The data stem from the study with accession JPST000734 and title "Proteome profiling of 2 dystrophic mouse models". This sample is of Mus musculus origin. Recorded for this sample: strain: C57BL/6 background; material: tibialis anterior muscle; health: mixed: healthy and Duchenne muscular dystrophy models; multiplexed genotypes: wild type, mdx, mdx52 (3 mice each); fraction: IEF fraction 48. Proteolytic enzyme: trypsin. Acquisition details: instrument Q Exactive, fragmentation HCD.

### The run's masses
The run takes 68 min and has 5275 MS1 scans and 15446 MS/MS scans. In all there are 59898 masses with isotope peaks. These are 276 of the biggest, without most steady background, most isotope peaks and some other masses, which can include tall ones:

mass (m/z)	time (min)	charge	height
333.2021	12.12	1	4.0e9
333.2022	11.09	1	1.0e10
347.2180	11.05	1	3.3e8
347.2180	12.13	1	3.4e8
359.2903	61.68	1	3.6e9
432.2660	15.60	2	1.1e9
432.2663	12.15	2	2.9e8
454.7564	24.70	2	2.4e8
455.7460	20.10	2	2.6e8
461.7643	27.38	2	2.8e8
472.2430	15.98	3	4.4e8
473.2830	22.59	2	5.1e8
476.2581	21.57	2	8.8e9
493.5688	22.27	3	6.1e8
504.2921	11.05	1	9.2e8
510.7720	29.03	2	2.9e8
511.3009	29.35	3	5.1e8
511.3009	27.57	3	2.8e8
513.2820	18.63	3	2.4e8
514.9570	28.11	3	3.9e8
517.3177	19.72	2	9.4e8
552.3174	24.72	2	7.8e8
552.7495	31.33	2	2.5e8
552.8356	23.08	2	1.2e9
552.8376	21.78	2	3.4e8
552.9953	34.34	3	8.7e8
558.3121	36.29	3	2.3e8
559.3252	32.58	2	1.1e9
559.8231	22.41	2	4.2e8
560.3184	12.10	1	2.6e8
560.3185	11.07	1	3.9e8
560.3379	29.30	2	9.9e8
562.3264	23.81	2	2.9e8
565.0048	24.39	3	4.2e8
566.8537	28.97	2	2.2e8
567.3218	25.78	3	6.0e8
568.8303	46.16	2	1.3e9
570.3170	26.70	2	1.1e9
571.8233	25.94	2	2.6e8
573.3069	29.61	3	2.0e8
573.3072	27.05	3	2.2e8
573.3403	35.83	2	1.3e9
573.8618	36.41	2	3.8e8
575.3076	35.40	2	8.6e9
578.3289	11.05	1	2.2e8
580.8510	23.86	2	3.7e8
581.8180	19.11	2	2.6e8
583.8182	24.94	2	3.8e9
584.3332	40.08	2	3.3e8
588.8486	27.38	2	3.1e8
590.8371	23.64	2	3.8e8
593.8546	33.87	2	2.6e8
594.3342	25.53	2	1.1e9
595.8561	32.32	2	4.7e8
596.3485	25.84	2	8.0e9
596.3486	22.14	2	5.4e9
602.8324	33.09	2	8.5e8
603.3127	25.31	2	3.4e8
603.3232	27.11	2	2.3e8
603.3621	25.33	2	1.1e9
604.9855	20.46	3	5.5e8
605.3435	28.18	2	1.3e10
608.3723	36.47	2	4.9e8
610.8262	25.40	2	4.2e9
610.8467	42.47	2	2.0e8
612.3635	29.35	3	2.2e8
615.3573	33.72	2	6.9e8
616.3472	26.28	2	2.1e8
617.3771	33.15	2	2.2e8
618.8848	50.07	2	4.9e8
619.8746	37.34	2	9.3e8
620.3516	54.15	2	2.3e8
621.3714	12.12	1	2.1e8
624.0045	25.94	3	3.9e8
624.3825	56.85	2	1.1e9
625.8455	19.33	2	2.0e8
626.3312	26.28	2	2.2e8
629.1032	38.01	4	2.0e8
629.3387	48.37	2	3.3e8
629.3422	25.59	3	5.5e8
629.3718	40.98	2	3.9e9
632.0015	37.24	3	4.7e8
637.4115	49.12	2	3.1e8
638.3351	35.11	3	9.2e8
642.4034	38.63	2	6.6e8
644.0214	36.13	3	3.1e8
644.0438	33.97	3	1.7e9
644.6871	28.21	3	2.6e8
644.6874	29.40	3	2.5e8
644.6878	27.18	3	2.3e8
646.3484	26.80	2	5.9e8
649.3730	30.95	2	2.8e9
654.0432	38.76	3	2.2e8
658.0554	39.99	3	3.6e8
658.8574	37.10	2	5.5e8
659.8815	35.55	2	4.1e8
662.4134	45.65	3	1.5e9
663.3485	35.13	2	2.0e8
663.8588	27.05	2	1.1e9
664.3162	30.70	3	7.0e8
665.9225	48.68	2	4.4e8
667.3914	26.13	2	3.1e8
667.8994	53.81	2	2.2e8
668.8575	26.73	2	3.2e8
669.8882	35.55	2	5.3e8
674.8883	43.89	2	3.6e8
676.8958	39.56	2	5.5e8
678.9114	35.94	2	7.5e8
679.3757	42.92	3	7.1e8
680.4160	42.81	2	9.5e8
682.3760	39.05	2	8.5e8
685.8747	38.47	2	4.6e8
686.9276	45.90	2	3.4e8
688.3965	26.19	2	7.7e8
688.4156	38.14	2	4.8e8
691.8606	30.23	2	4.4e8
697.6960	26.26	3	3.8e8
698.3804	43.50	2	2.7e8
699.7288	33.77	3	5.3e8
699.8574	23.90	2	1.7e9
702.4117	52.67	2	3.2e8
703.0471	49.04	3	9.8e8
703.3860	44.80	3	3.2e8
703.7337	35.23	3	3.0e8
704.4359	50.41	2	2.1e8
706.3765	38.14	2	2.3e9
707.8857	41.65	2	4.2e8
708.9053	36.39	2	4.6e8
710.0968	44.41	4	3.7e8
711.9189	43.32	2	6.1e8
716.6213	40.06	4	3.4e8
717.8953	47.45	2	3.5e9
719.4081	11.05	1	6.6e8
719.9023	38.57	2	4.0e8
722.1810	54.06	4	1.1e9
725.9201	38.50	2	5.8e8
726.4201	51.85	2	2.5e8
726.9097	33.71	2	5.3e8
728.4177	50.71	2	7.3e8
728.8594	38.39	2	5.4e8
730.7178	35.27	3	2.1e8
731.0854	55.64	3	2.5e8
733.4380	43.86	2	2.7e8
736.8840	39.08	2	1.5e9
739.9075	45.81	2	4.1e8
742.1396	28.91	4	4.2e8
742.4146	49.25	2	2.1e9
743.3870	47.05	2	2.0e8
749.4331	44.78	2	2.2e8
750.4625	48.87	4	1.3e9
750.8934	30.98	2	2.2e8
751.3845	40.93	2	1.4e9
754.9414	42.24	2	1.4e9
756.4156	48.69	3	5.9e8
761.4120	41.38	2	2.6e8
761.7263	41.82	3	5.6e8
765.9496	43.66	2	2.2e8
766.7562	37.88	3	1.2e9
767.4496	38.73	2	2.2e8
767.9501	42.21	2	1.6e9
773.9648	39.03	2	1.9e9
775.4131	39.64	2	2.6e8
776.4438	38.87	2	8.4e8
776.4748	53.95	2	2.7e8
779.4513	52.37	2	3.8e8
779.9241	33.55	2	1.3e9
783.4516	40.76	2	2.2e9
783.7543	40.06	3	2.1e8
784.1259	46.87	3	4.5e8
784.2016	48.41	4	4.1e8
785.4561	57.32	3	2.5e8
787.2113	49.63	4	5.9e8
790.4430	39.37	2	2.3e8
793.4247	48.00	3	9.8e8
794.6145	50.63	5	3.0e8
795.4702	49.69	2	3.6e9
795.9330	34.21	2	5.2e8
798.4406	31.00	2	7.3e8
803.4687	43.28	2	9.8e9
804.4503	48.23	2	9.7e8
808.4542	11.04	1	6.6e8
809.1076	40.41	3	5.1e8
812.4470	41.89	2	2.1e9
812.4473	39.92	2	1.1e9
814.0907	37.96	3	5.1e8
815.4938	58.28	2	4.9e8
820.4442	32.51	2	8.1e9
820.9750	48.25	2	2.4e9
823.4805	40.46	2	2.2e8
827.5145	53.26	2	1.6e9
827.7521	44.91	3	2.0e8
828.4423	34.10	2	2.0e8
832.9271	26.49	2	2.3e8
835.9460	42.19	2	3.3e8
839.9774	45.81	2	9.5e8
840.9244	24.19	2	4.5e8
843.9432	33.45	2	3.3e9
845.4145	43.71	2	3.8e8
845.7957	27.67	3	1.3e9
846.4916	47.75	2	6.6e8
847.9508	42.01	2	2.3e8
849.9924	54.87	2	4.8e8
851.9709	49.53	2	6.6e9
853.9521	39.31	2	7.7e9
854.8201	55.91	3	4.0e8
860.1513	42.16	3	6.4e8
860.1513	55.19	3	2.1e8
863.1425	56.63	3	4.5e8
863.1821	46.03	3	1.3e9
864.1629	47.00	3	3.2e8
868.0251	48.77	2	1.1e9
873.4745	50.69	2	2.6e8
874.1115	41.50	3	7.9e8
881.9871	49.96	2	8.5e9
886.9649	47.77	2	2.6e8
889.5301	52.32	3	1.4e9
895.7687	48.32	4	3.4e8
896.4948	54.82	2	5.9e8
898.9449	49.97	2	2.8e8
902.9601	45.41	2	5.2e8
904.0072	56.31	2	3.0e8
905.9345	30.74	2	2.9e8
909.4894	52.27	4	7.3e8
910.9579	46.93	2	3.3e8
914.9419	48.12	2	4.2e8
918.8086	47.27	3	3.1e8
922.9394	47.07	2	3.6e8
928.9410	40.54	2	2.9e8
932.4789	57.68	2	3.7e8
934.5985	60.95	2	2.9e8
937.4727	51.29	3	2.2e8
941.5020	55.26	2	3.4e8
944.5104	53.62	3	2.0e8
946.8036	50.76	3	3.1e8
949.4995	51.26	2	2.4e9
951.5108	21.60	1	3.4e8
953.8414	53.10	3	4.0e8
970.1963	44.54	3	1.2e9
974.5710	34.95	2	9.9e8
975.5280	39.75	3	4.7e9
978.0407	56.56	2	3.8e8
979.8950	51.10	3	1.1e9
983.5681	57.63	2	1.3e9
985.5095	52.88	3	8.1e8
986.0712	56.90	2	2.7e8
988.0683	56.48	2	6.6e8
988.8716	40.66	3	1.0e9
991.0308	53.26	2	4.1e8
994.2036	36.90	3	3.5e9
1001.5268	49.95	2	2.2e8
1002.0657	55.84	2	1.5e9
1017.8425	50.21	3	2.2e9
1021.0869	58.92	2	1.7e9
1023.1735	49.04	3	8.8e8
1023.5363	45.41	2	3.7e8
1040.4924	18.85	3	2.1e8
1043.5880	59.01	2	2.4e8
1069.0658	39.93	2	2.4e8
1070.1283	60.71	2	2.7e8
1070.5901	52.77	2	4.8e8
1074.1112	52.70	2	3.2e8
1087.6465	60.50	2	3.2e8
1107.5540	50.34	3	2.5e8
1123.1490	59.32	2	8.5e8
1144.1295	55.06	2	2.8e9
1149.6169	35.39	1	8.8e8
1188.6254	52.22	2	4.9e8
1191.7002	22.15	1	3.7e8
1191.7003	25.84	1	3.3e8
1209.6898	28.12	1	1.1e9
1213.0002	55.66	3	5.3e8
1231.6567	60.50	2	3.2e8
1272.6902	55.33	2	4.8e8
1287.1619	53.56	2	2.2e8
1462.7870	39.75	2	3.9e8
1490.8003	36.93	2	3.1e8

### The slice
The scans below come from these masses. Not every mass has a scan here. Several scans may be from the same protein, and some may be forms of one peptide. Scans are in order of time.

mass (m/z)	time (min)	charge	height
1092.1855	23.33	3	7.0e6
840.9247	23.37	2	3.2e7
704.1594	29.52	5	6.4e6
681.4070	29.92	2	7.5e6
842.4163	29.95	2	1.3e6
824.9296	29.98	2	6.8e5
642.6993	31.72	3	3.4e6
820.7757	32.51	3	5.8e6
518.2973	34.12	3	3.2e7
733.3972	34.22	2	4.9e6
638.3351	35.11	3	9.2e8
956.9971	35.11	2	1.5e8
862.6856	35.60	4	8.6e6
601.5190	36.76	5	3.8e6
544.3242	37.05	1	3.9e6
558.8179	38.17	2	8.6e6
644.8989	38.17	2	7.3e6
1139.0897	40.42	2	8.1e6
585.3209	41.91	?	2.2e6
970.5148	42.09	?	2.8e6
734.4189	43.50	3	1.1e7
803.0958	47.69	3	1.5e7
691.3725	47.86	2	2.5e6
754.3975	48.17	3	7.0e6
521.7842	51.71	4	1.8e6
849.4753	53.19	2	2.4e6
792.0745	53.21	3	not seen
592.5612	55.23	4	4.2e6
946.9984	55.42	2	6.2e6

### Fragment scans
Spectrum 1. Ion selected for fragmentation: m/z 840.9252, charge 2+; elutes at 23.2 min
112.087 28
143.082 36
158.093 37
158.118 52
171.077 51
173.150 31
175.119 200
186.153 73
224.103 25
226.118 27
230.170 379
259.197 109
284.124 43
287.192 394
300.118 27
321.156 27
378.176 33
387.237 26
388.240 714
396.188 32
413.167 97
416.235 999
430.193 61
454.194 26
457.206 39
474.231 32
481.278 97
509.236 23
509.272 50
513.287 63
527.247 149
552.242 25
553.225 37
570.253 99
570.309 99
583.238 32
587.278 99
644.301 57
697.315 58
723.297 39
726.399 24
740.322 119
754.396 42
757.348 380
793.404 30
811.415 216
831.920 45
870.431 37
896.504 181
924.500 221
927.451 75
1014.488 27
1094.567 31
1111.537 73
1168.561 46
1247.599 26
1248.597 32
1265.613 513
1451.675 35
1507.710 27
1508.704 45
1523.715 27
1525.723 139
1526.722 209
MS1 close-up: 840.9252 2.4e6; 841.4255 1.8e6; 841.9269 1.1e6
Possible peptides:
* [TMT6plex]-GEPGPSGLP[Oxidation]GP[Oxidation]P[Oxidation]GER: likely, 75%
* anything else: long shot, 25%
Source protein: Collagen alpha-1(I) chain (Col1a1, P11087), if the peptide is right
Fragment matches: y1 at 175.119 | y4 at 474.231 | y5 at 587.278 | y6 at 644.301 | y7 at 757.348 | y8 at 870.431 | y9 at 927.451 | y10 at 1014.488 | y11 at 1111.537 | y12 at 1168.561 | y13 at 1265.613 | b1 at 287.192 | b2 at 416.235 | b3 at 513.287 | b4 at 570.309 | b6 at 754.396 | b7 at 811.415 | b8 at 924.500 | b10 at 1094.567 | y1-NH3 at 158.093 | y4-NH3 at 457.206 | y5-NH3 at 570.253 | y7-NH3 at 740.322 | y13-H2O at 1247.599 | y13-NH3 at 1248.597 | b7-H2O at 793.404 | a1 at 259.197 | a2 at 388.240 | a6 at 726.399 | a8 at 896.504 | p-H2O²⁺ at 831.920 | P[Oxidation]G-CO internal at 143.082 | P[Oxidation]G internal at 171.077 | EPG internal at 284.124 | P[Oxidation]GE internal at 300.118 | PGPSG internal at 396.188 | P[Oxidation]P[Oxidation]GE internal at 413.167 | P[Oxidation]GP[Oxidation]P[Oxidation]G internal at 454.194 | PGPSGL internal at 509.272 | P[Oxidation]GP[Oxidation]P[Oxidation]GE internal at 583.238 | imm R-NH3 at 112.087 | intact tag at 230.170

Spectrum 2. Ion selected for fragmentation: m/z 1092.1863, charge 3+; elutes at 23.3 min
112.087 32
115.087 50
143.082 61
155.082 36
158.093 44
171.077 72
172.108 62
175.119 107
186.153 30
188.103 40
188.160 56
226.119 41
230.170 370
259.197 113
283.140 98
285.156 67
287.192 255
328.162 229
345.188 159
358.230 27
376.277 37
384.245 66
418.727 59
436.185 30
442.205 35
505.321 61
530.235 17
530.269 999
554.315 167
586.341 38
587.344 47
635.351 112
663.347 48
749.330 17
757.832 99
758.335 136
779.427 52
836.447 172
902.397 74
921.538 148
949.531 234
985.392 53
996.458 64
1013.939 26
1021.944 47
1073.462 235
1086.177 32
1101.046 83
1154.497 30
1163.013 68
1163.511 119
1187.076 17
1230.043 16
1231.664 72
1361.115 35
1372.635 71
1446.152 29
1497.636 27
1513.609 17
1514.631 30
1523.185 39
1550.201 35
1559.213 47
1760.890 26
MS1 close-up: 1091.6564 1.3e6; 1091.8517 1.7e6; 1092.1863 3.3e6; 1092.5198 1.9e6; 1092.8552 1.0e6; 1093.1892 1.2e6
Possible peptides:
* [TMT6plex]-GPP[Oxidation]GAVGAPGPQGFQGP[Oxidation]AGEP[Oxidation]GEP[Oxidation]GQTGP[Oxidation]AGP[Oxidation]R: long shot, 25%
* anything else: likely, 75%
Source protein: Collagen alpha-2(I) chain (Col1a2, Q01149), if the peptide is right
Fragment matches: y1 at 175.119 | y3 at 345.188 | y24²⁺ at 1163.511 | y31²⁺ at 1446.152 | b1 at 287.192 | b2 at 384.245 | b4 at 554.315 | b9 at 949.531 | b12 at 1231.664 | y1-NH3 at 158.093 | y3-NH3 at 328.162 | y21-NH3²⁺ at 1013.939 | a1 at 259.197 | a9 at 921.538 | GAP internal at 226.119 | GPQ internal at 283.140 | GAVG internal at 285.156 | imm R-NH3 at 112.087 | intact tag at 230.170

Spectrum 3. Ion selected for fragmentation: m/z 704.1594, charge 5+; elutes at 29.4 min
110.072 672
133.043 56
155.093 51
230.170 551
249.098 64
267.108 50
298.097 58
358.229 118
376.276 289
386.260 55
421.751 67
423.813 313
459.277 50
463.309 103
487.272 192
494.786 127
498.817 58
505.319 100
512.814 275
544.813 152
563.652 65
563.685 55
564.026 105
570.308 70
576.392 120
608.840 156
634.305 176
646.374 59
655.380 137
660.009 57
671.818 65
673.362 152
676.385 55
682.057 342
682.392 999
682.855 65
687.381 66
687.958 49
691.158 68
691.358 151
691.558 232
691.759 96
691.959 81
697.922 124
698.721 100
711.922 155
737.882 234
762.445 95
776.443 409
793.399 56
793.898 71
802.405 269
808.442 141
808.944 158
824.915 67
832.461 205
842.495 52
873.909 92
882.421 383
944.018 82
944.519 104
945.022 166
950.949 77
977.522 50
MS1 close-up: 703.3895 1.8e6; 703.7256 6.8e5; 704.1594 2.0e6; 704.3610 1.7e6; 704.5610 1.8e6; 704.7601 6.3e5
Possible peptides:
* [TMT6plex]-QEM[Oxidation]PK[TMT6plex]PTSLEHC[Carbamidomethyl]EEEVERPTEEK[TMT6plex] at M+1: near certain, 98%
Source protein: Cardiomyopathy-associated protein 5 (Cmya5, Q70KF4)
Fragment matches: y1 at 376.276 | y2 at 505.319 | y5 at 832.461 | y6²⁺ at 494.786 | y8²⁺ at 608.840 | y9²⁺ at 673.362 | y10²⁺ at 737.882 | y11²⁺ at 802.405 | y12²⁺ at 882.421 | y13²⁺ at 950.949 | b1 at 358.229 | b2 at 487.272 | b3 at 634.305 | b5²⁺ at 544.813 | b8²⁺ at 687.381 | b10²⁺ at 808.442 | y11-H2O²⁺ at 793.399 | y11-NH3²⁺ at 793.898 | y12-NH3²⁺ at 873.909 | b3-CH4SO at 570.308 | a2 at 459.277 | p-CH4SO⁵⁺ at 691.158 | imm H at 110.072 | imm C(cam) at 133.043 | intact tag at 230.170 | p-CH4SO⁵⁺ isotope at 691.358 | p-CH4SO⁵⁺ 2nd isotope at 691.558 | p-CH4SO⁵⁺ 3rd isotope at 691.759 | b10²⁺ isotope at 808.944

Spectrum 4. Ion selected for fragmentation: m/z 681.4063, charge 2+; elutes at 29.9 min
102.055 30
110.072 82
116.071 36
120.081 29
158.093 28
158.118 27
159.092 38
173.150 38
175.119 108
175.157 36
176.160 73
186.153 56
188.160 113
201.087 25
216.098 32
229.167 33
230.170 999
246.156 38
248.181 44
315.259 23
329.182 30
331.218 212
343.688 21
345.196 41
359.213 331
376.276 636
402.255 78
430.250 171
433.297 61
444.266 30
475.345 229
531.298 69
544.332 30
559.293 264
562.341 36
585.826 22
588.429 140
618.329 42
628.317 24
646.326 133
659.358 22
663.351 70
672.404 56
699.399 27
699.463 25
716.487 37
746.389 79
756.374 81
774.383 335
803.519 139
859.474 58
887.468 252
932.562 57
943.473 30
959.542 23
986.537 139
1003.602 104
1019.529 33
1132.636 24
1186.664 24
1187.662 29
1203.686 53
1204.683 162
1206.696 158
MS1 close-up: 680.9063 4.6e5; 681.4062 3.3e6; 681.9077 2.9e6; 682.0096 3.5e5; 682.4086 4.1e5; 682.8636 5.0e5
Possible peptides:
* [TMT6plex]-EAESQLVK[TMT6plex]: near certain, 99%
Source protein: DnaJ homolog subfamily C member 3 (Dnajc3, Q91YW3)
Fragment matches: y1 at 376.276 | y2 at 475.345 | y3 at 588.429 | y4 at 716.487 | y5 at 803.519 | y6 at 932.562 | y7 at 1003.602 | b1 at 359.213 | b2 at 430.250 | b3 at 559.293 | b4 at 646.326 | b5 at 774.383 | b6 at 887.468 | b7 at 986.537 | y4-NH3 at 699.463 | b4-H2O at 628.317 | b5-H2O at 756.374 | a1 at 331.218 | a2 at 402.255 | a3 at 531.298 | a4 at 618.329 | a5 at 746.389 | a6 at 859.474 | p-H2O²⁺ at 672.404 | AE internal at 201.087 | SQ internal at 216.098 | SQL internal at 329.182 | imm E at 102.055 | intact tag at 230.170

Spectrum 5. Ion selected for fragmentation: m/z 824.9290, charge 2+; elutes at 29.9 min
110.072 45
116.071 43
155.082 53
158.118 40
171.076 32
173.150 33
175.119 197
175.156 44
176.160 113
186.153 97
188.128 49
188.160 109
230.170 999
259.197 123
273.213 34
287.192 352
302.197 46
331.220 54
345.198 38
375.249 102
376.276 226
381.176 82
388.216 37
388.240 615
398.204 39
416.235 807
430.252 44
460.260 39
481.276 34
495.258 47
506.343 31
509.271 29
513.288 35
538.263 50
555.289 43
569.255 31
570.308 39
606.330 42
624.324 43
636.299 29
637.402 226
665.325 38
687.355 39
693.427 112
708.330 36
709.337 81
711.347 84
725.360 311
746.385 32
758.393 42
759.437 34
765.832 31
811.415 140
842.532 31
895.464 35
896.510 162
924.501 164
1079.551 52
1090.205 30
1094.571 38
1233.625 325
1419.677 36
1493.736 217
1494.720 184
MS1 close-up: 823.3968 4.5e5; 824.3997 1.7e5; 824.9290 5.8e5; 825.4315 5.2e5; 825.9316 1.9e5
Possible peptides:
* [TMT6plex]-GEPGPSGLP[Oxidation]GPPGER: likely, 75%
* anything else: long shot, 25%
Source protein: Collagen alpha-1(I) chain (Col1a1, P11087), if the peptide is right
Fragment matches: y1 at 175.119 | y5 at 555.289 | y7 at 725.360 | y9 at 895.464 | y11 at 1079.551 | y13 at 1233.625 | b1 at 287.192 | b2 at 416.235 | b3 at 513.288 | b4 at 570.308 | b7 at 811.415 | b8 at 924.501 | b10 at 1094.571 | y5-NH3 at 538.263 | y7-NH3 at 708.330 | a1 at 259.197 | a2 at 388.240 | a8 at 896.510 | PG internal at 155.082 | P[Oxidation]G internal at 171.076 | EPGP internal at 381.176 | PGPSGL internal at 509.271 | intact tag at 230.170

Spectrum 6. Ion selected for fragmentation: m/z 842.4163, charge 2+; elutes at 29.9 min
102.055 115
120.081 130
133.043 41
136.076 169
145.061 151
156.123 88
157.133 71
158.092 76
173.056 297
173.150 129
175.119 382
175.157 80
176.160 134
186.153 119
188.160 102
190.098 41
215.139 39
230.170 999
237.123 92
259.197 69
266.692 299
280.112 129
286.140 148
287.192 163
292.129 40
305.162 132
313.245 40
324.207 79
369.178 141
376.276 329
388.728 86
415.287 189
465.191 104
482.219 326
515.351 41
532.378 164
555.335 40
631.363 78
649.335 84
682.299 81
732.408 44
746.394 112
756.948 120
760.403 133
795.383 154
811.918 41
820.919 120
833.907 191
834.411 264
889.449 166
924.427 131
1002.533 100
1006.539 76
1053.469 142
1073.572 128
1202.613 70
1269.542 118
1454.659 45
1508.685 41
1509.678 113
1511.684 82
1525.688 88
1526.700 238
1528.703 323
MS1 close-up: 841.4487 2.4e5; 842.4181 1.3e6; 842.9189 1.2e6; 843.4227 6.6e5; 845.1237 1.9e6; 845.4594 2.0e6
Possible peptides:
* GK[TMT6plex]SEEELAEC[Carbamidomethyl]FR: near certain, 99%
Source protein: Troponin C, skeletal muscle (Tnnc2, P20801)
Fragment matches: y1 at 175.119 | y3 at 482.219 | y5 at 682.299 | y6 at 795.383 | y7 at 924.427 | y8 at 1053.469 | y10 at 1269.542 | b2 at 415.287 | b4 at 631.363 | b5 at 760.403 | b6 at 889.449 | b7 at 1002.533 | b8 at 1073.572 | b9 at 1202.613 | y1-NH3 at 158.092 | y2-NH3 at 305.162 | y3-NH3 at 465.191 | a5 at 732.408 | p-NH3²⁺ at 833.907 | imm E at 102.055 | imm F at 120.081 | imm C(cam) at 133.043 | intact tag at 230.170 | p-NH3²⁺ isotope at 834.411

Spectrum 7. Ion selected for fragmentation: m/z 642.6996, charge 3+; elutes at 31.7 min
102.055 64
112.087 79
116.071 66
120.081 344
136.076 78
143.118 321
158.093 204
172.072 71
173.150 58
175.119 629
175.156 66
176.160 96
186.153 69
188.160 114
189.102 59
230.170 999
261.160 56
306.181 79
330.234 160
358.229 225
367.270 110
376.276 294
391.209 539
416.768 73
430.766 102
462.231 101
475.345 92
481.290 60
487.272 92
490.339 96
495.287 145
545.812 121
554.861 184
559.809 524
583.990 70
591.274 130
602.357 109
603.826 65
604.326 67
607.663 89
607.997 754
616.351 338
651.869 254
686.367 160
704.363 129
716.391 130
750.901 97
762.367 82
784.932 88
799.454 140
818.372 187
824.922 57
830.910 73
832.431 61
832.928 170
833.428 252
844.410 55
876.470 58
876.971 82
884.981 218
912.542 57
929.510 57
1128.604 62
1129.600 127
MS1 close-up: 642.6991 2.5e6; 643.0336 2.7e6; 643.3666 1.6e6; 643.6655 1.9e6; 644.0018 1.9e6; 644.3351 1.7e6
Possible peptides:
* [TMT6plex]-QSEEDEFK[TMT6plex]VK[TMT6plex]: near certain, 98%
Source protein: PALM2-AKAP2 fusion protein (Pakap, O54931)
Fragment matches: y1 at 376.276 | y2 at 475.345 | y4²⁺ at 490.339 | y5²⁺ at 554.861 | y9²⁺ at 784.932 | b1 at 358.229 | b5 at 818.372 | a1 at 330.234 | imm E at 102.055 | imm F at 120.081 | intact tag at 230.170

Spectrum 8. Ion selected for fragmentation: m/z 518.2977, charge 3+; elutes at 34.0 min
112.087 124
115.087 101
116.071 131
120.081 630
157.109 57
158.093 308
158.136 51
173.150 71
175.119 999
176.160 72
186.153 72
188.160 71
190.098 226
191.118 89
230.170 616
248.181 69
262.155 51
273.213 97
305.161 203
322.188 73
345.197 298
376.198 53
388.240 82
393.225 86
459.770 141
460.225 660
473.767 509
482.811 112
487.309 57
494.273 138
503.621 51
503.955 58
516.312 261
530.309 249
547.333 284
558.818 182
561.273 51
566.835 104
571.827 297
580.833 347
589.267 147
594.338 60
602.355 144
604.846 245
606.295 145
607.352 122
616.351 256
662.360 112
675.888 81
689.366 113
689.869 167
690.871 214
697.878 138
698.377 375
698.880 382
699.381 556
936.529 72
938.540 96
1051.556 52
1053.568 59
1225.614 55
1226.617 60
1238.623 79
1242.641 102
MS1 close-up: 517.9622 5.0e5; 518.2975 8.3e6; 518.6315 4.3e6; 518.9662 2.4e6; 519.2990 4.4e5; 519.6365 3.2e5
Possible peptides:
* [TMT6plex]-DDEK[TMT6plex]LTAFR: near certain, 99%
Source protein: NADH dehydrogenase [ubiquinone] 1 beta subcomplex subunit 1 (Ndufb1, P0DN34)
Fragment matches: y1 at 175.119 | y2 at 322.188 | y3 at 393.225 | y4 at 494.273 | y5 at 607.352 | y6²⁺ at 482.811 | y7²⁺ at 547.333 | y8²⁺ at 604.846 | b1 at 345.197 | b2 at 460.225 | b3 at 589.267 | b4²⁺ at 473.767 | b5²⁺ at 530.309 | b6²⁺ at 580.833 | b7²⁺ at 616.351 | y1-H2O at 157.109 | y1-NH3 at 158.093 | y2-NH3 at 305.161 | y3-NH3 at 376.198 | b6-H2O²⁺ at 571.827 | a3 at 561.273 | EK[TMT6plex] internal at 487.309 | imm R-NH3 at 112.087 | imm F at 120.081 | intact tag at 230.170

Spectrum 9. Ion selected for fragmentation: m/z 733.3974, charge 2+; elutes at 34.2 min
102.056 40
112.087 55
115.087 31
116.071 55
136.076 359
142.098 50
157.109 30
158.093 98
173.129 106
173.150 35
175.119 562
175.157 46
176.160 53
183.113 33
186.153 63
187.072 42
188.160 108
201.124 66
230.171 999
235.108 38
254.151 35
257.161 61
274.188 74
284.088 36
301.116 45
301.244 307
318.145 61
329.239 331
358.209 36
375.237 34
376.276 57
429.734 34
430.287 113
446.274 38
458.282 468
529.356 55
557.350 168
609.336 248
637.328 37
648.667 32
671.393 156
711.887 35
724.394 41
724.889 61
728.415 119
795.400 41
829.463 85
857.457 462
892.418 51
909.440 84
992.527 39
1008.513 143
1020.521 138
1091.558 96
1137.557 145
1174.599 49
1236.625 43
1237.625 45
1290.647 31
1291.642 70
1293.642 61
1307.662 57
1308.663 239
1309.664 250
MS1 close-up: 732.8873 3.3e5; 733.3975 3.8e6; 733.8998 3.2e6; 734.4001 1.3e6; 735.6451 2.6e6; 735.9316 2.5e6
Possible peptides:
* [TMT6plex]-VEVNGEYATVR: near certain, 99%
Source protein: Tubulin-specific chaperone E (Tbce, Q8CIV8)
Fragment matches: y1 at 175.119 | y2 at 274.188 | y3 at 375.237 | y4 at 446.274 | y5 at 609.336 | y7 at 795.400 | y8 at 909.440 | y9 at 1008.513 | y10 at 1137.557 | b1 at 329.239 | b2 at 458.282 | b3 at 557.350 | b4 at 671.393 | b5 at 728.415 | b6 at 857.457 | b7 at 1020.521 | b8 at 1091.558 | y1-H2O at 157.109 | y1-NH3 at 158.093 | y2-NH3 at 257.161 | y3-NH3 at 358.209 | y8-NH3 at 892.418 | b9-H2O at 1174.599 | a1 at 301.244 | a2 at 430.287 | a3 at 529.356 | a6 at 829.463 | a7 at 992.527 | p-H2O²⁺ at 724.394 | p-NH3²⁺ at 724.889 | TV-CO internal at 173.129 | TV-H2O internal at 183.113 | GE internal at 187.072 | TV internal at 201.124 | YA internal at 235.108 | NGE internal at 301.116 | imm E at 102.056 | imm R-NH3 at 112.087 | imm Y at 136.076 | intact tag at 230.171

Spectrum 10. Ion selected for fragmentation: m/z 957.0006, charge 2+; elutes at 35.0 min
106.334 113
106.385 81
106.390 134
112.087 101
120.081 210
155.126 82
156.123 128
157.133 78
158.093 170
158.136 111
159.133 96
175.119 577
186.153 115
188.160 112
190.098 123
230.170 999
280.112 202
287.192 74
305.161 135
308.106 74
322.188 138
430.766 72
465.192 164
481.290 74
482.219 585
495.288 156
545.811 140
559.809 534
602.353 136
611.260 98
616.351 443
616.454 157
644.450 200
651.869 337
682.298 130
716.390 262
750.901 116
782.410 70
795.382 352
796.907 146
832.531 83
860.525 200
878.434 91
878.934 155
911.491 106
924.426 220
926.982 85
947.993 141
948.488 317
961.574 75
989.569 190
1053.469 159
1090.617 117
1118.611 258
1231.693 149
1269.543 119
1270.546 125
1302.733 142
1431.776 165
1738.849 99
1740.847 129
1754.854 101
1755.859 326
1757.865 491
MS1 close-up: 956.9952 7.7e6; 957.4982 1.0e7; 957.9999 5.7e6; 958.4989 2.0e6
Compared with scan 6, this peptide measures about 229.17 Da heavier. Shared peaks include scan 6's y1, y3, y5, y6, y7, y8 and y10. Moved by the same mass: that scan's b2 to 644.450, b4 to 860.525, b5 to 989.569, b6 to 1118.611, b7 to 1231.693.
Possible peptides:
* [TMT6plex]-GK[TMT6plex]SEEELAEC[Carbamidomethyl]FR: near certain, 99%
Source protein: Troponin C, skeletal muscle (Tnnc2, P20801)
Fragment matches: y1 at 175.119 | y2 at 322.188 | y3 at 482.219 | y4 at 611.260 | y5 at 682.298 | y6 at 795.382 | y7 at 924.426 | y8 at 1053.469 | y10 at 1269.543 | b1 at 287.192 | b2 at 644.450 | b4 at 860.525 | b5 at 989.569 | b6 at 1118.611 | b6²⁺ at 559.809 | b7 at 1231.693 | b7²⁺ at 616.351 | b8 at 1302.733 | b8²⁺ at 651.869 | b9 at 1431.776 | b9²⁺ at 716.390 | y1-NH3 at 158.093 | y2-NH3 at 305.161 | y3-NH3 at 465.192 | a2 at 616.454 | a4 at 832.531 | a5 at 961.574 | a6 at 1090.617 | p-H2O²⁺ at 947.993 | p-NH3²⁺ at 948.488 | C[Carbamidomethyl]F-CO internal at 280.112 | C[Carbamidomethyl]F internal at 308.106 | imm R-NH3 at 112.087 | imm F at 120.081 | intact tag at 230.170 | y10 isotope at 1270.546

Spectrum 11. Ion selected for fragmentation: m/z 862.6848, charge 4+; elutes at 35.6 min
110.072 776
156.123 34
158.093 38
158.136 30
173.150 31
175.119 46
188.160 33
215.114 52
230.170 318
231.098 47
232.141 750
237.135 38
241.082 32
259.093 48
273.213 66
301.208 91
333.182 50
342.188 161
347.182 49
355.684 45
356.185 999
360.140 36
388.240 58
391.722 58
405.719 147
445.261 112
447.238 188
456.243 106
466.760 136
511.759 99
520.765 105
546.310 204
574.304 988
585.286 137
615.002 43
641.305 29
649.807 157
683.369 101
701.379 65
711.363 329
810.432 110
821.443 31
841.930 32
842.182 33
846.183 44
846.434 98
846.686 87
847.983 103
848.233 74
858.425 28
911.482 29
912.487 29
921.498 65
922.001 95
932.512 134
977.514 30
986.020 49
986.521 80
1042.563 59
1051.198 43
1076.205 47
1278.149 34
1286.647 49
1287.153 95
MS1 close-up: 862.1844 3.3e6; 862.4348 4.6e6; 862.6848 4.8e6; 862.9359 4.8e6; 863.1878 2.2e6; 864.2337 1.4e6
Possible peptides:
* [TMT6plex]-ASGEHVTEEEIESLMK[TMT6plex]DGDK[TMT6plex]NNDGR: near certain, 99%
Source protein: Troponin C, skeletal muscle (Tnnc2, P20801)
Fragment matches: y1 at 175.119 | y2 at 232.141 | y6 at 932.512 | y6²⁺ at 466.760 | b1 at 301.208 | b2 at 388.240 | b3 at 445.261 | b4 at 574.304 | b5 at 711.363 | b5²⁺ at 356.185 | b6 at 810.432 | b6²⁺ at 405.719 | b7 at 911.482 | b7²⁺ at 456.243 | b8²⁺ at 520.765 | b9²⁺ at 585.286 | b10²⁺ at 649.807 | y1-NH3 at 158.093 | y2-NH3 at 215.114 | b5-H2O²⁺ at 347.182 | b7-H2O²⁺ at 447.238 | b8-H2O²⁺ at 511.759 | a1 at 273.213 | a4 at 546.310 | a5 at 683.369 | p-NH3⁴⁺ at 858.425 | TE internal at 231.098 | HV internal at 237.135 | EE-H2O internal at 241.082 | EE internal at 259.093 | TEE internal at 360.140 | DK[TMT6plex]NN internal at 701.379 | imm H at 110.072 | intact tag at 230.170 | b7 isotope at 912.487

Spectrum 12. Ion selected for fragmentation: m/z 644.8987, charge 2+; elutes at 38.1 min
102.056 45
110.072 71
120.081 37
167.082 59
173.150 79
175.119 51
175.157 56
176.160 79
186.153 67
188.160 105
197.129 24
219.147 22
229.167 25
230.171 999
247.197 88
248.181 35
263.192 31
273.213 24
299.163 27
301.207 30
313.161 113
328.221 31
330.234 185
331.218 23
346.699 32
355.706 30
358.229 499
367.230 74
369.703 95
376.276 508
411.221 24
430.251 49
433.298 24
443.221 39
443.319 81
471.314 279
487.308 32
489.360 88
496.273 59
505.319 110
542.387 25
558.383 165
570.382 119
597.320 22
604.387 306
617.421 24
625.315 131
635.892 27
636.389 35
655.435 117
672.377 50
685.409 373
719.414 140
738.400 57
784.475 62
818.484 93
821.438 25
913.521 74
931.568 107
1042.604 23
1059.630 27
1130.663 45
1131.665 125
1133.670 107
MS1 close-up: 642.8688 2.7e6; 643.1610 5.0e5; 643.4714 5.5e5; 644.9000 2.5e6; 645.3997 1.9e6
Possible peptides:
* [TMT6plex]-QLVDVEK[TMT6plex]: near certain, 99%
Source protein: Ufm1-specific protease 2 (Ufsp2, Q99K23)
Fragment matches: y1 at 376.276 | y2 at 505.319 | y3 at 604.387 | y4 at 719.414 | y5 at 818.484 | y6 at 931.568 | b1 at 358.229 | b2 at 471.314 | b3 at 570.382 | b4 at 685.409 | b5 at 784.475 | b6 at 913.521 | y2-H2O at 487.308 | a1 at 330.234 | a2 at 443.319 | a3 at 542.387 | p-H2O²⁺ at 635.892 | p-NH3²⁺ at 636.389 | imm E at 102.056 | intact tag at 230.171

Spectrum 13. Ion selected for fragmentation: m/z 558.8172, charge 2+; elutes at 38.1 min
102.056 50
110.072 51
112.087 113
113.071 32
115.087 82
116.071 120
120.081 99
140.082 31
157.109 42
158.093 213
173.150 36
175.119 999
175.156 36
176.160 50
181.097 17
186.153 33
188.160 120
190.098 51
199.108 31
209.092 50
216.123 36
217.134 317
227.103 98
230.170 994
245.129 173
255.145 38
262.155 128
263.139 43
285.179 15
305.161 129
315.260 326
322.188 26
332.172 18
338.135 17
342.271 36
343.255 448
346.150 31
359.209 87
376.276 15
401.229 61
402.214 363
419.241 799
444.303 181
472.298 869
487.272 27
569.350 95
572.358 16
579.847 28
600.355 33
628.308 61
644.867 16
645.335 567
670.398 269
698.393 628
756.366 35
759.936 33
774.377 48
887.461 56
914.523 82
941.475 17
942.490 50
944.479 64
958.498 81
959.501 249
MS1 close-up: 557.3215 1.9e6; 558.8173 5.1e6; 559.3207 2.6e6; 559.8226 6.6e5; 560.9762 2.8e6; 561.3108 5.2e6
Possible peptides:
* [TMT6plex]-IEPEPFR: near certain, 99%
Source protein: Glutathione synthetase (Gss, P51855)
Fragment matches: y1 at 175.119 | y2 at 322.188 | y3 at 419.241 | y5 at 645.335 | y6 at 774.377 | b1 at 343.255 | b2 at 472.298 | b3 at 569.350 | b4 at 698.393 | y1-H2O at 157.109 | y1-NH3 at 158.093 | y2-NH3 at 305.161 | y3-H2O at 401.229 | y3-NH3 at 402.214 | y5-NH3 at 628.308 | y6-H2O at 756.366 | a1 at 315.260 | a2 at 444.303 | a4 at 670.398 | EP-CO internal at 199.108 | EP-H2O internal at 209.092 | PF-CO internal at 217.134 | EP internal at 227.103 | PF internal at 245.129 | imm E at 102.056 | imm R-NH3 at 112.087 | imm F at 120.081 | intact tag at 230.170

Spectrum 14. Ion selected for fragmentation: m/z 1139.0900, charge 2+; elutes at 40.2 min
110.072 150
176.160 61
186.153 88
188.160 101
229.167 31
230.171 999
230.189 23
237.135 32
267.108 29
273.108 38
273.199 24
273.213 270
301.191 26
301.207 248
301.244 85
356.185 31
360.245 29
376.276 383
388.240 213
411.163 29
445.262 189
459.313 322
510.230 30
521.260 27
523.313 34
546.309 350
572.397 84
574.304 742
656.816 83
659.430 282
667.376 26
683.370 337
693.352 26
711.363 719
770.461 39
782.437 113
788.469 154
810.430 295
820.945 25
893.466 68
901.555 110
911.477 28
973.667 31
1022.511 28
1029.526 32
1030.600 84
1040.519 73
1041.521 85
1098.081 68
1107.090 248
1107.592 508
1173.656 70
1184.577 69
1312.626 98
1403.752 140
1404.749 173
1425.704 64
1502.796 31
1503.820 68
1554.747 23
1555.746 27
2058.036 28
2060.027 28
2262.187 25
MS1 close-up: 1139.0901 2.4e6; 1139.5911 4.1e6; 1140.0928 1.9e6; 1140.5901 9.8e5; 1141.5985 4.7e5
Possible peptides:
* [TMT6plex]-ASGEHVTEE[Methyl]EIESLM[Oxidation]K[TMT6plex]: toss-up, 45%
* [TMT6plex]-ASGEHVTEEE[Methyl]IESLM[Oxidation]K[TMT6plex]: toss-up, 45%
These differ only in where the modification sits.
Source protein: Troponin C, skeletal muscle (Tnnc2, P20801)
Fragment matches under the best match: y1 at 376.276 | y2 at 523.313 | b1 at 301.207 | b2 at 388.240 | b3 at 445.262 | b4 at 574.304 | b5 at 711.363 | b6 at 810.430 | b7 at 911.477 | b8 at 1040.519 | b10 at 1312.626 | b10²⁺ at 656.816 | b11 at 1425.704 | b12 at 1554.747 | y2-CH4SO at 459.313 | y3-CH4SO at 572.397 | y4-CH4SO at 659.430 | y5-CH4SO at 788.469 | y6-CH4SO at 901.555 | y7-CH4SO at 1030.600 | y8-CH4SO at 1173.656 | y10-CH4SO at 1403.752 | b5-H2O at 693.352 | b7-H2O at 893.466 | b8-H2O at 1022.511 | a1 at 273.213 | a2 at 360.245 | a4 at 546.309 | a5 at 683.370 | a6 at 782.437 | p-CH4SO²⁺ at 1107.090 | HV internal at 237.135 | EH internal at 267.108 | EE[Methyl] internal at 273.108 | SGEH internal at 411.163 | imm H at 110.072 | intact tag at 230.171 | b8 isotope at 1041.521 | p-CH4SO²⁺ isotope at 1107.592 | y10-CH4SO isotope at 1404.749 | b12 isotope at 1555.746

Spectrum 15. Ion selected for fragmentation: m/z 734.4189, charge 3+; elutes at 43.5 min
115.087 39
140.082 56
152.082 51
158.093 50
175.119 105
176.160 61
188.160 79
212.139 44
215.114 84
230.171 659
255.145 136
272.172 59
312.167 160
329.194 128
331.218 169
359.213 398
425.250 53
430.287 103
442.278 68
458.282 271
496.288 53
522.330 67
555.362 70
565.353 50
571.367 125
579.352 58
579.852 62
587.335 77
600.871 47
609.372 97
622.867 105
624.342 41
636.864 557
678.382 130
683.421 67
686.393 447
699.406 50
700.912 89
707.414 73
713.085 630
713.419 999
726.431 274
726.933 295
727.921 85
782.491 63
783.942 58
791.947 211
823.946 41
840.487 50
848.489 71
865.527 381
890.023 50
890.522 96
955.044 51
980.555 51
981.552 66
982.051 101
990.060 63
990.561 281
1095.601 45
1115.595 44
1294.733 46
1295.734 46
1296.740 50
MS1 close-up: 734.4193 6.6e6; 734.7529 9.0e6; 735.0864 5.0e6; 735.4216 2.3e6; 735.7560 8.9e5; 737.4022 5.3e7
Possible peptides:
* [TMT6plex]-EVLDK[TMT6plex]NDM[Oxidation]VQLLGPR: near certain, 99%
Source protein: Mitochondrial inner membrane m-AAA protease component AFG3L2 (Afg3l2, Q8JZQ2)
Fragment matches: y1 at 175.119 | y2 at 272.172 | y3 at 329.194 | y4 at 442.278 | y5 at 555.362 | y6 at 683.421 | y7 at 782.491 | b1 at 359.213 | b2 at 458.282 | b3 at 571.367 | b4 at 686.393 | b5²⁺ at 522.330 | b6²⁺ at 579.352 | b7²⁺ at 636.864 | b10²⁺ at 823.946 | y1-NH3 at 158.093 | y2-NH3 at 255.145 | y3-NH3 at 312.167 | y4-NH3 at 425.250 | y8-CH4SO at 865.527 | y9-CH4SO at 980.555 | a1 at 331.218 | a2 at 430.287 | p-CH4SO³⁺ at 713.085 | DK[TMT6plex]N internal at 587.335 | intact tag at 230.171 | b6²⁺ isotope at 579.852 | p-CH4SO³⁺ isotope at 713.419

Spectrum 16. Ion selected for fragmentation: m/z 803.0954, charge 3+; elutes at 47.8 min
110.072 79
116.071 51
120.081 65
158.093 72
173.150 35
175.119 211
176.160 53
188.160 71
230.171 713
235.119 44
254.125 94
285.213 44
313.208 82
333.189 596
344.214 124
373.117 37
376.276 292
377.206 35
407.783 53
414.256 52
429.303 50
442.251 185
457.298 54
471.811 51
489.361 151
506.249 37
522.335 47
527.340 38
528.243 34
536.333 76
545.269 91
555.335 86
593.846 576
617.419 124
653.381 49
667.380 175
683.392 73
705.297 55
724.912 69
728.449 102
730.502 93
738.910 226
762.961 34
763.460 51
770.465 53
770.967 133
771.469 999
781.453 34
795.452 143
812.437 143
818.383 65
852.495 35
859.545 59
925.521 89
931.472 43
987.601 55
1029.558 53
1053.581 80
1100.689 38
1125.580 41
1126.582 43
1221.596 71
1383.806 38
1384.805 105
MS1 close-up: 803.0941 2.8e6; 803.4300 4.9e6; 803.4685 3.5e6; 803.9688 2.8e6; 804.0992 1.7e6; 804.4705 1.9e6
Possible peptides:
* [TMT6plex]-NLK[TMT6plex]QEDFE[Methyl]LLC[Carbamidomethyl]PDGTR: very likely, 90%
Source protein: Serotransferrin (Tf, Q921I1)
Fragment matches: y1 at 175.119 | y3 at 333.189 | y5 at 545.269 | y6 at 705.297 | y7 at 818.383 | y8 at 931.472 | y10 at 1221.596 | b1 at 344.214 | b2 at 457.298 | b3²⁺ at 407.783 | b4²⁺ at 471.811 | b5²⁺ at 536.333 | b6²⁺ at 593.846 | b7²⁺ at 667.380 | b8²⁺ at 738.910 | b9²⁺ at 795.452 | y1-NH3 at 158.093 | y5-NH3 at 528.243 | a2 at 429.303 | C[Carbamidomethyl]PD internal at 373.117 | LK[TMT6plex]QE internal at 728.449 | imm F at 120.081 | intact tag at 230.171

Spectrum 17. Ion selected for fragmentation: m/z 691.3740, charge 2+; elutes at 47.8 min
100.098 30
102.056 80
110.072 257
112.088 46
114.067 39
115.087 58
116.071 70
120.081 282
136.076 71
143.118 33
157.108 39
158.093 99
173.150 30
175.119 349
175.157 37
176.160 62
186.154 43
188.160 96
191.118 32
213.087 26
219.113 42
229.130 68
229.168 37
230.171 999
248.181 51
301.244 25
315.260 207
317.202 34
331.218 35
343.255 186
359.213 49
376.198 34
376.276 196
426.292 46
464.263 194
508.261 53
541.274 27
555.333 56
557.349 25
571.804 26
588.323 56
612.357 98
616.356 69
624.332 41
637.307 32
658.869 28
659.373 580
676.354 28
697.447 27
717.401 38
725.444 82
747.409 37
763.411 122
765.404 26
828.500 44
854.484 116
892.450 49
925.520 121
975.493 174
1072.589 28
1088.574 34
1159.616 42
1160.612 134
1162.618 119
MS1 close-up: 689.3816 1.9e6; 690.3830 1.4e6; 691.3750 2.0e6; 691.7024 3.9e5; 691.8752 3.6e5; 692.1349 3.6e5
Possible peptides:
* [TMT6plex]-LM[Oxidation]EGLEAFAR: near certain, 99%
Source protein: N-alpha-acetyltransferase 80 (Naa80, Q9R123)
Fragment matches: y1 at 175.119 | y4 at 464.263 | y7 at 763.411 | y8 at 892.450 | b1 at 343.255 | b4 at 676.354 | y1-H2O at 157.108 | y1-NH3 at 158.093 | y2-NH3 at 229.130 | y3-NH3 at 376.198 | y9-CH4SO at 975.493 | b2-CH4SO at 426.292 | b3-CH4SO at 555.333 | b4-CH4SO at 612.357 | b5-CH4SO at 725.444 | b6-CH4SO at 854.484 | b7-CH4SO at 925.520 | b8-CH4SO at 1072.589 | a1 at 315.260 | p-CH4SO²⁺ at 659.373 | imm E at 102.056 | imm R-NH3 at 112.088 | imm F at 120.081 | intact tag at 230.171

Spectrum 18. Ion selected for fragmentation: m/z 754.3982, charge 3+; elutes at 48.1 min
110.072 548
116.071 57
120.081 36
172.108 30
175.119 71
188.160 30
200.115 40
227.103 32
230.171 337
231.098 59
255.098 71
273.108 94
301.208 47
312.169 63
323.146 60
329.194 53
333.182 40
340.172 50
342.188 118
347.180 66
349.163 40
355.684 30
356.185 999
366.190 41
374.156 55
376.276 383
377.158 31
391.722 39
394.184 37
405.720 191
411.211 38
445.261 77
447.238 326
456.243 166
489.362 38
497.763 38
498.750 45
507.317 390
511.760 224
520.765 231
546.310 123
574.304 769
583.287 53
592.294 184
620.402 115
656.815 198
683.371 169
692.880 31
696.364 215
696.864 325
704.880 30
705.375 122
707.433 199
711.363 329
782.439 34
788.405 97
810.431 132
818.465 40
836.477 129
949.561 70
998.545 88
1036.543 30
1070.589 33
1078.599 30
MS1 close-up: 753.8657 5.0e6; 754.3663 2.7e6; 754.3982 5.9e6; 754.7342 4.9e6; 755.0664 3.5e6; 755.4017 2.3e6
Relative to scan 11, the neutral mass is about 1186.54 Da lighter. Shared peaks include that scan's b3, b4, b5, b5²⁺, b6, b6²⁺, b7²⁺ and b8²⁺.
Possible peptides:
* [TMT6plex]-ASGEHVTEE[Methyl]EIESLMK[TMT6plex]: likely, 75%
* [TMT6plex]-ASGEHVTE[Methyl]EEIESLMK[TMT6plex]: long shot, 15%
These differ only in where the modification sits.
Source protein: Troponin C, skeletal muscle (Tnnc2, P20801)
Fragment matches under the best match: y1 at 376.276 | y2 at 507.317 | y3 at 620.402 | y4 at 707.433 | y5 at 836.477 | y6 at 949.561 | y7 at 1078.599 | b1 at 301.208 | b3 at 445.261 | b4 at 574.304 | b5 at 711.363 | b5²⁺ at 356.185 | b6 at 810.431 | b6²⁺ at 405.720 | b7²⁺ at 456.243 | b8²⁺ at 520.765 | b9²⁺ at 592.294 | b10²⁺ at 656.815 | y5-H2O at 818.465 | b5-H2O²⁺ at 347.180 | b7-H2O²⁺ at 447.238 | b8-H2O²⁺ at 511.760 | b9-H2O²⁺ at 583.287 | a4 at 546.310 | a5 at 683.371 | a6 at 782.439 | TE internal at 231.098 | EE[Methyl]-H2O internal at 255.098 | EE[Methyl] internal at 273.108 | TEE[Methyl] internal at 374.156 | imm H at 110.072 | intact tag at 230.171

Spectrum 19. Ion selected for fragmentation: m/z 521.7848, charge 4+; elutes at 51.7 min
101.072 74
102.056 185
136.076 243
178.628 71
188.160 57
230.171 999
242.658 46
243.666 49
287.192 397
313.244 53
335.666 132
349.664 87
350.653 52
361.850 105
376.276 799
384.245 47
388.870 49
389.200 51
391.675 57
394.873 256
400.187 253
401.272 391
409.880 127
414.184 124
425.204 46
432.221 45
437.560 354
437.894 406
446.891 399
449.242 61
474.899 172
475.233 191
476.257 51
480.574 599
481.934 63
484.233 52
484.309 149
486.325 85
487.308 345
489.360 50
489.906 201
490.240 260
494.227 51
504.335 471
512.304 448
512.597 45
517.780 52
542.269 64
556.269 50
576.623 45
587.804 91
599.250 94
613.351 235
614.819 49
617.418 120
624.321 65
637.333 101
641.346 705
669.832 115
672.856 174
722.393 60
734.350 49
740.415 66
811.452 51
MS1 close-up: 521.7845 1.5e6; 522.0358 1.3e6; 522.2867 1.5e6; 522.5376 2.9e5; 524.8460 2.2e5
Possible peptides:
* [TMT6plex]-GPQEVAVYVQEIQK[TMT6plex], carrying a calcium ion in place of two protons (+37.947 Da) at an undetermined site: very likely, 90%
Source protein: Early endosome antigen 1 (Eea1, Q8BL66)
Fragment matches: y1 at 376.276 | y2 at 504.335 | y3 at 617.418 | y7²⁺ at 587.804 | y8²⁺ at 637.333 | y9²⁺ at 672.856 | y10²⁺ at 722.393 | b1 at 287.192 | b2 at 384.245 | b3 at 512.304 | b4 at 641.346 | b5 at 740.415 | b6 at 811.452 | y2-H2O at 486.325 | y2-NH3 at 487.308 | b4-NH3 at 624.321 | a3 at 484.309 | a4 at 613.351 | imm Q at 101.072 | imm E at 102.056 | imm Y at 136.076 | intact tag at 230.171

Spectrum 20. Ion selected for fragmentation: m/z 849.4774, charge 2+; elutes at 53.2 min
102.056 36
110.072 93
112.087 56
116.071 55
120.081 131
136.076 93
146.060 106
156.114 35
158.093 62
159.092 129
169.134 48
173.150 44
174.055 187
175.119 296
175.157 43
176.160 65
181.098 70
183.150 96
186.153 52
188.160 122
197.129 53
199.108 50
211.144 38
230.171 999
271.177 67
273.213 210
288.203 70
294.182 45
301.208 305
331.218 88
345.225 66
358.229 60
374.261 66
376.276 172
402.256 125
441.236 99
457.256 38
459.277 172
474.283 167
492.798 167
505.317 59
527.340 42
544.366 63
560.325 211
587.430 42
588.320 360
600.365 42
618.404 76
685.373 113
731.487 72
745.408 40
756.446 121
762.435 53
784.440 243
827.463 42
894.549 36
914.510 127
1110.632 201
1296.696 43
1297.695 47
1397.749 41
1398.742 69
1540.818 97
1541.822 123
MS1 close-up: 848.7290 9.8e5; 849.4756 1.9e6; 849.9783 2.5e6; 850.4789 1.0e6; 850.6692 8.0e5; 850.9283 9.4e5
Possible peptides:
* [TMT6plex]-ATGEPVPTIEWLR: near certain, 99%
Source protein: Hemicentin-2 (Hmcn2, A2AJ76)
Fragment matches: y1 at 175.119 | y2 at 288.203 | y3 at 474.283 | y7 at 914.510 | y9 at 1110.632 | y11 at 1296.696 | y12 at 1397.749 | b1 at 301.208 | b2 at 402.256 | b3 at 459.277 | b4 at 588.320 | b5 at 685.373 | b6 at 784.440 | y1-NH3 at 158.093 | y2-NH3 at 271.177 | y3-NH3 at 457.256 | a1 at 273.213 | a2 at 374.261 | a4 at 560.325 | a6 at 756.446 | PVP internal at 294.182 | PTIE internal at 441.236 | imm E at 102.056 | imm R-NH3 at 112.087 | imm W at 159.092 | intact tag at 230.171 | y11 isotope at 1297.695 | y12 isotope at 1398.742

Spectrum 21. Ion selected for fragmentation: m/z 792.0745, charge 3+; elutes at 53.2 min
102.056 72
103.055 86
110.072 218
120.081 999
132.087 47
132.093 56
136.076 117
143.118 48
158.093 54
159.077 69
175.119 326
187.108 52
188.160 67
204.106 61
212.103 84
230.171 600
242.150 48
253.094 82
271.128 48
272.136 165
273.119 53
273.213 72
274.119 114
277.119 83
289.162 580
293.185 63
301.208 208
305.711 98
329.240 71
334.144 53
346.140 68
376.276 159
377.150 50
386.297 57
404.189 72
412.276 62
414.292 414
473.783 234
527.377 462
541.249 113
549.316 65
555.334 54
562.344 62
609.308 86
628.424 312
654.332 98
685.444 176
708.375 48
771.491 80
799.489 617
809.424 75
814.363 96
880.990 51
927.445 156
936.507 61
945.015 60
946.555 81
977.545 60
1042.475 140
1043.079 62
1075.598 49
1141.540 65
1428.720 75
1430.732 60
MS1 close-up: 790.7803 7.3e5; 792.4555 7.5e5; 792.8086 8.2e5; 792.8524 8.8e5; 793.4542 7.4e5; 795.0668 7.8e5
Possible peptides:
* [TMT6plex]-ALLTGNFESAVDLC[Carbamidomethyl]LHDNR: near certain, 99%
Source protein: Protein transport protein Sec31A (Sec31a, Q3UPL0)
Fragment matches: y1 at 175.119 | y2 at 289.162 | y3 at 404.189 | y4 at 541.249 | y4²⁺ at 271.128 | y5 at 654.332 | y6 at 814.363 | y7 at 927.445 | y8 at 1042.475 | y9 at 1141.540 | b1 at 301.208 | b2 at 414.292 | b3 at 527.377 | b4 at 628.424 | b5 at 685.444 | b6 at 799.489 | b7 at 946.555 | b8 at 1075.598 | y1-NH3 at 158.093 | y2-NH3 at 272.136 | b12-NH3 at 1430.732 | a1 at 273.213 | a2 at 386.297 | a6 at 771.491 | TG internal at 159.077 | HD internal at 253.094 | TGN internal at 273.119 | FE internal at 277.119 | imm E at 102.056 | imm H at 110.072 | imm F at 120.081 | intact tag at 230.171

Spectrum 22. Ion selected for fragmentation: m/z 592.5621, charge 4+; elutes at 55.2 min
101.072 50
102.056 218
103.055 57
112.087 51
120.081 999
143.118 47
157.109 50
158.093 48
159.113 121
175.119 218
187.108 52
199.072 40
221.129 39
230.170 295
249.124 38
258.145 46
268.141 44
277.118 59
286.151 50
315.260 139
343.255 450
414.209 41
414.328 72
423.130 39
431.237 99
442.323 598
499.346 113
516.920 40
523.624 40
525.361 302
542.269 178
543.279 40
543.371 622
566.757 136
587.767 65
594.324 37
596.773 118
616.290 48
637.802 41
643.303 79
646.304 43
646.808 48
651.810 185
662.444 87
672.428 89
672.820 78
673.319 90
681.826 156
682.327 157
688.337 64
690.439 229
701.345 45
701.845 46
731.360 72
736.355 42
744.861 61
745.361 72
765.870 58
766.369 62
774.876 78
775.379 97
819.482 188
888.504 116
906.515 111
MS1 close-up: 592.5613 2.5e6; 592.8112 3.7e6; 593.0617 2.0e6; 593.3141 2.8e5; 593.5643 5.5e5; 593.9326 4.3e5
Possible peptides:
* [TMT6plex]-LVTFESVAVPLQQGAEQQR with a calcium ion in place of two protons (+37.947 Da) (unlocalised): very likely, 90%
Source protein: Protein transport protein Sec31A (Sec31a, Q3UPL0)
Fragment matches: y1 at 175.119 | y3 at 431.237 | y10²⁺ at 596.773 | y11²⁺ at 646.304 | y12²⁺ at 681.826 | y13²⁺ at 731.360 | y14²⁺ at 774.876 | b1 at 343.255 | b2 at 442.323 | b3 at 543.371 | b4 at 690.439 | b5 at 819.482 | b6 at 906.515 | y1-H2O at 157.109 | y1-NH3 at 158.093 | y2-NH3 at 286.151 | y3-NH3 at 414.209 | y10-H2O²⁺ at 587.767 | y12-H2O²⁺ at 672.820 | y12-NH3²⁺ at 673.319 | y14-H2O²⁺ at 765.870 | y14-NH3²⁺ at 766.369 | b3-H2O at 525.361 | b4-H2O at 672.428 | b6-H2O at 888.504 | a1 at 315.260 | a2 at 414.328 | a4 at 662.444 | SV-CO internal at 159.113 | SV internal at 187.108 | TF-CO internal at 221.129 | TF internal at 249.124 | SVA internal at 258.145 | FE internal at 277.118 | imm Q at 101.072 | imm E at 102.056 | imm R-NH3 at 112.087 | imm F at 120.081 | intact tag at 230.170 | y11²⁺ isotope at 646.808 | y12²⁺ isotope at 682.327 | y14²⁺ isotope at 775.379

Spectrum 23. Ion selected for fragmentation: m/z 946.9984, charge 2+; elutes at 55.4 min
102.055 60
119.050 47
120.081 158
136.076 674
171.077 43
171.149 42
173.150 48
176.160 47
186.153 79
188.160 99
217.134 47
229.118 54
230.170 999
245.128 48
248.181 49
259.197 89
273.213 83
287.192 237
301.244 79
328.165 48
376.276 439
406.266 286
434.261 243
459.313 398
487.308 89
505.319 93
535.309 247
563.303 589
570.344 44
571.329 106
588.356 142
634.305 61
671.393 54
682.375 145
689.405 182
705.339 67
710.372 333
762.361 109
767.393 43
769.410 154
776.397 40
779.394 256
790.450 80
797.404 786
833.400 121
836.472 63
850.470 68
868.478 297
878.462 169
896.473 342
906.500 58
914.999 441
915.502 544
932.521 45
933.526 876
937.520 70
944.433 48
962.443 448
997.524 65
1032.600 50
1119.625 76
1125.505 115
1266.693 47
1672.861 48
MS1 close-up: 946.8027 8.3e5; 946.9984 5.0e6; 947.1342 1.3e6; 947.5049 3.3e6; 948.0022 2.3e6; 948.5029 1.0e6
Possible peptides:
* [TMT6plex]-GFEFSVPFTEM[Oxidation]K[TMT6plex]: likely, 80%
* [TMT6plex]-GFEFSVPFTM[Oxidation]EK[TMT6plex]: long shot, 20%
Two adjacent residues could be the other way round.
Source protein: Tenascin XB (Tnxb, A0A5F8MPH8), if the peptide is right
Fragment matches under the best match: y1 at 376.276 | y6 at 997.524 | b1 at 287.192 | b2 at 434.261 | b3 at 563.303 | b4 at 710.372 | b5 at 797.404 | b6 at 896.473 | y2-CH4SO at 459.313 | y3-CH4SO at 588.356 | y4-CH4SO at 689.405 | y5-CH4SO at 836.472 | y6-CH4SO at 933.526 | y7-CH4SO at 1032.600 | y8-CH4SO at 1119.625 | y9-CH4SO at 1266.693 | b5-H2O at 779.394 | b6-H2O at 878.462 | a1 at 259.197 | a2 at 406.266 | a3 at 535.309 | a4 at 682.375 | a5 at 769.410 | a6 at 868.478 | p-CH4SO²⁺ at 914.999 | imm E at 102.055 | imm F at 120.081 | intact tag at 230.170 | p-CH4SO²⁺ isotope at 915.502

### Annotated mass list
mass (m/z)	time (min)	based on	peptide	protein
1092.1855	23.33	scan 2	[TMT6plex]-GPP[Oxidation]GAVGAPGPQGFQGP[Oxidation]AGEP[Oxidation]GEP[Oxidation]GQTGP[Oxidation]AGP[Oxidation]R (only a guess)	Col1a2, if the peptide is right
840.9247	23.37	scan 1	[TMT6plex]-GEPGPSGLP[Oxidation]GP[Oxidation]P[Oxidation]GER (uncertain)	Col1a1, if the peptide is right
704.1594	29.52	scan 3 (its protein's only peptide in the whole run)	[TMT6plex]-QEM[Oxidation]PK[TMT6plex]PTSLEHC[Carbamidomethyl]EEEVERPTEEK[TMT6plex] at M+1	Cmya5 (rests on one peptide)
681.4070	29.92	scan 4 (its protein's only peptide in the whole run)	[TMT6plex]-EAESQLVK[TMT6plex]	Dnajc3 (rests on one peptide)
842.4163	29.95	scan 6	GK[TMT6plex]SEEELAEC[Carbamidomethyl]FR	Tnnc2
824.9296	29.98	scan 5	[TMT6plex]-GEPGPSGLP[Oxidation]GPPGER (uncertain)	Col1a1, if the peptide is right
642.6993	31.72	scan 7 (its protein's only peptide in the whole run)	[TMT6plex]-QSEEDEFK[TMT6plex]VK[TMT6plex]	Pakap (rests on one peptide)
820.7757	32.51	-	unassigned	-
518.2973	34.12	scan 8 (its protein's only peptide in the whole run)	[TMT6plex]-DDEK[TMT6plex]LTAFR	Ndufb1 (rests on one peptide)
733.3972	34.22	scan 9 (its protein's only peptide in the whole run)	[TMT6plex]-VEVNGEYATVR	Tbce (rests on one peptide)
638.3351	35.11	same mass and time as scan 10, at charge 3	[TMT6plex]-GK[TMT6plex]SEEELAEC[Carbamidomethyl]FR	Tnnc2
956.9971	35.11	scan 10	[TMT6plex]-GK[TMT6plex]SEEELAEC[Carbamidomethyl]FR	Tnnc2
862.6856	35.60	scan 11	[TMT6plex]-ASGEHVTEEEIESLMK[TMT6plex]DGDK[TMT6plex]NNDGR	Tnnc2
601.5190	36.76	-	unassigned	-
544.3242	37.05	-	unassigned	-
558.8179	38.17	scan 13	[TMT6plex]-IEPEPFR	Gss
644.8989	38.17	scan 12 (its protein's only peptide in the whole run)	[TMT6plex]-QLVDVEK[TMT6plex]	Ufsp2 (rests on one peptide)
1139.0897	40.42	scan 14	[TMT6plex]-ASGEHVTEE[Methyl]EIESLM[Oxidation]K[TMT6plex] (site uncertain)	Tnnc2
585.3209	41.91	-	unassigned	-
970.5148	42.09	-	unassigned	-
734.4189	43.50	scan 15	[TMT6plex]-EVLDK[TMT6plex]NDM[Oxidation]VQLLGPR	Afg3l2
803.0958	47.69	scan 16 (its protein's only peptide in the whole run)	[TMT6plex]-NLK[TMT6plex]QEDFE[Methyl]LLC[Carbamidomethyl]PDGTR	Tf (rests on one peptide)
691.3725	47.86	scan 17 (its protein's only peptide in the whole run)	[TMT6plex]-LM[Oxidation]EGLEAFAR	Naa80 (rests on one peptide)
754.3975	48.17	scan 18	[TMT6plex]-ASGEHVTEE[Methyl]EIESLMK[TMT6plex] (site uncertain)	Tnnc2
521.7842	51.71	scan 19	[TMT6plex]-GPQEVAVYVQEIQK[TMT6plex], carrying a calcium ion in place of two protons (+37.947 Da) at an undetermined site	Eea1
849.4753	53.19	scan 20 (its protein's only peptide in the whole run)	[TMT6plex]-ATGEPVPTIEWLR	Hmcn2 (rests on one peptide)
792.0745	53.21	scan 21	[TMT6plex]-ALLTGNFESAVDLC[Carbamidomethyl]LHDNR	Sec31a
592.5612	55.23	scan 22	[TMT6plex]-LVTFESVAVPLQQGAEQQR, carrying a calcium ion in place of two protons (+37.947 Da) at an undetermined site	Sec31a
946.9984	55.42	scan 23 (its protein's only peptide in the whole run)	[TMT6plex]-GFEFSVPFTEM[Oxidation]K[TMT6plex] (uncertain)	Tnxb, if the peptide is right (rests on one peptide)

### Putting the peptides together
- Scans 6, 10, 11, 14 and 18: 3 peptides of Troponin C, skeletal muscle (Tnnc2, P20801). These scans cover residues 90-101 and 122-146 of its 160 residues.
- Scans 21 and 22: 2 peptides of Protein transport protein Sec31A (Sec31a, Q3UPL0). These scans cover residues 404-422 and 575-593 of its 1230 residues.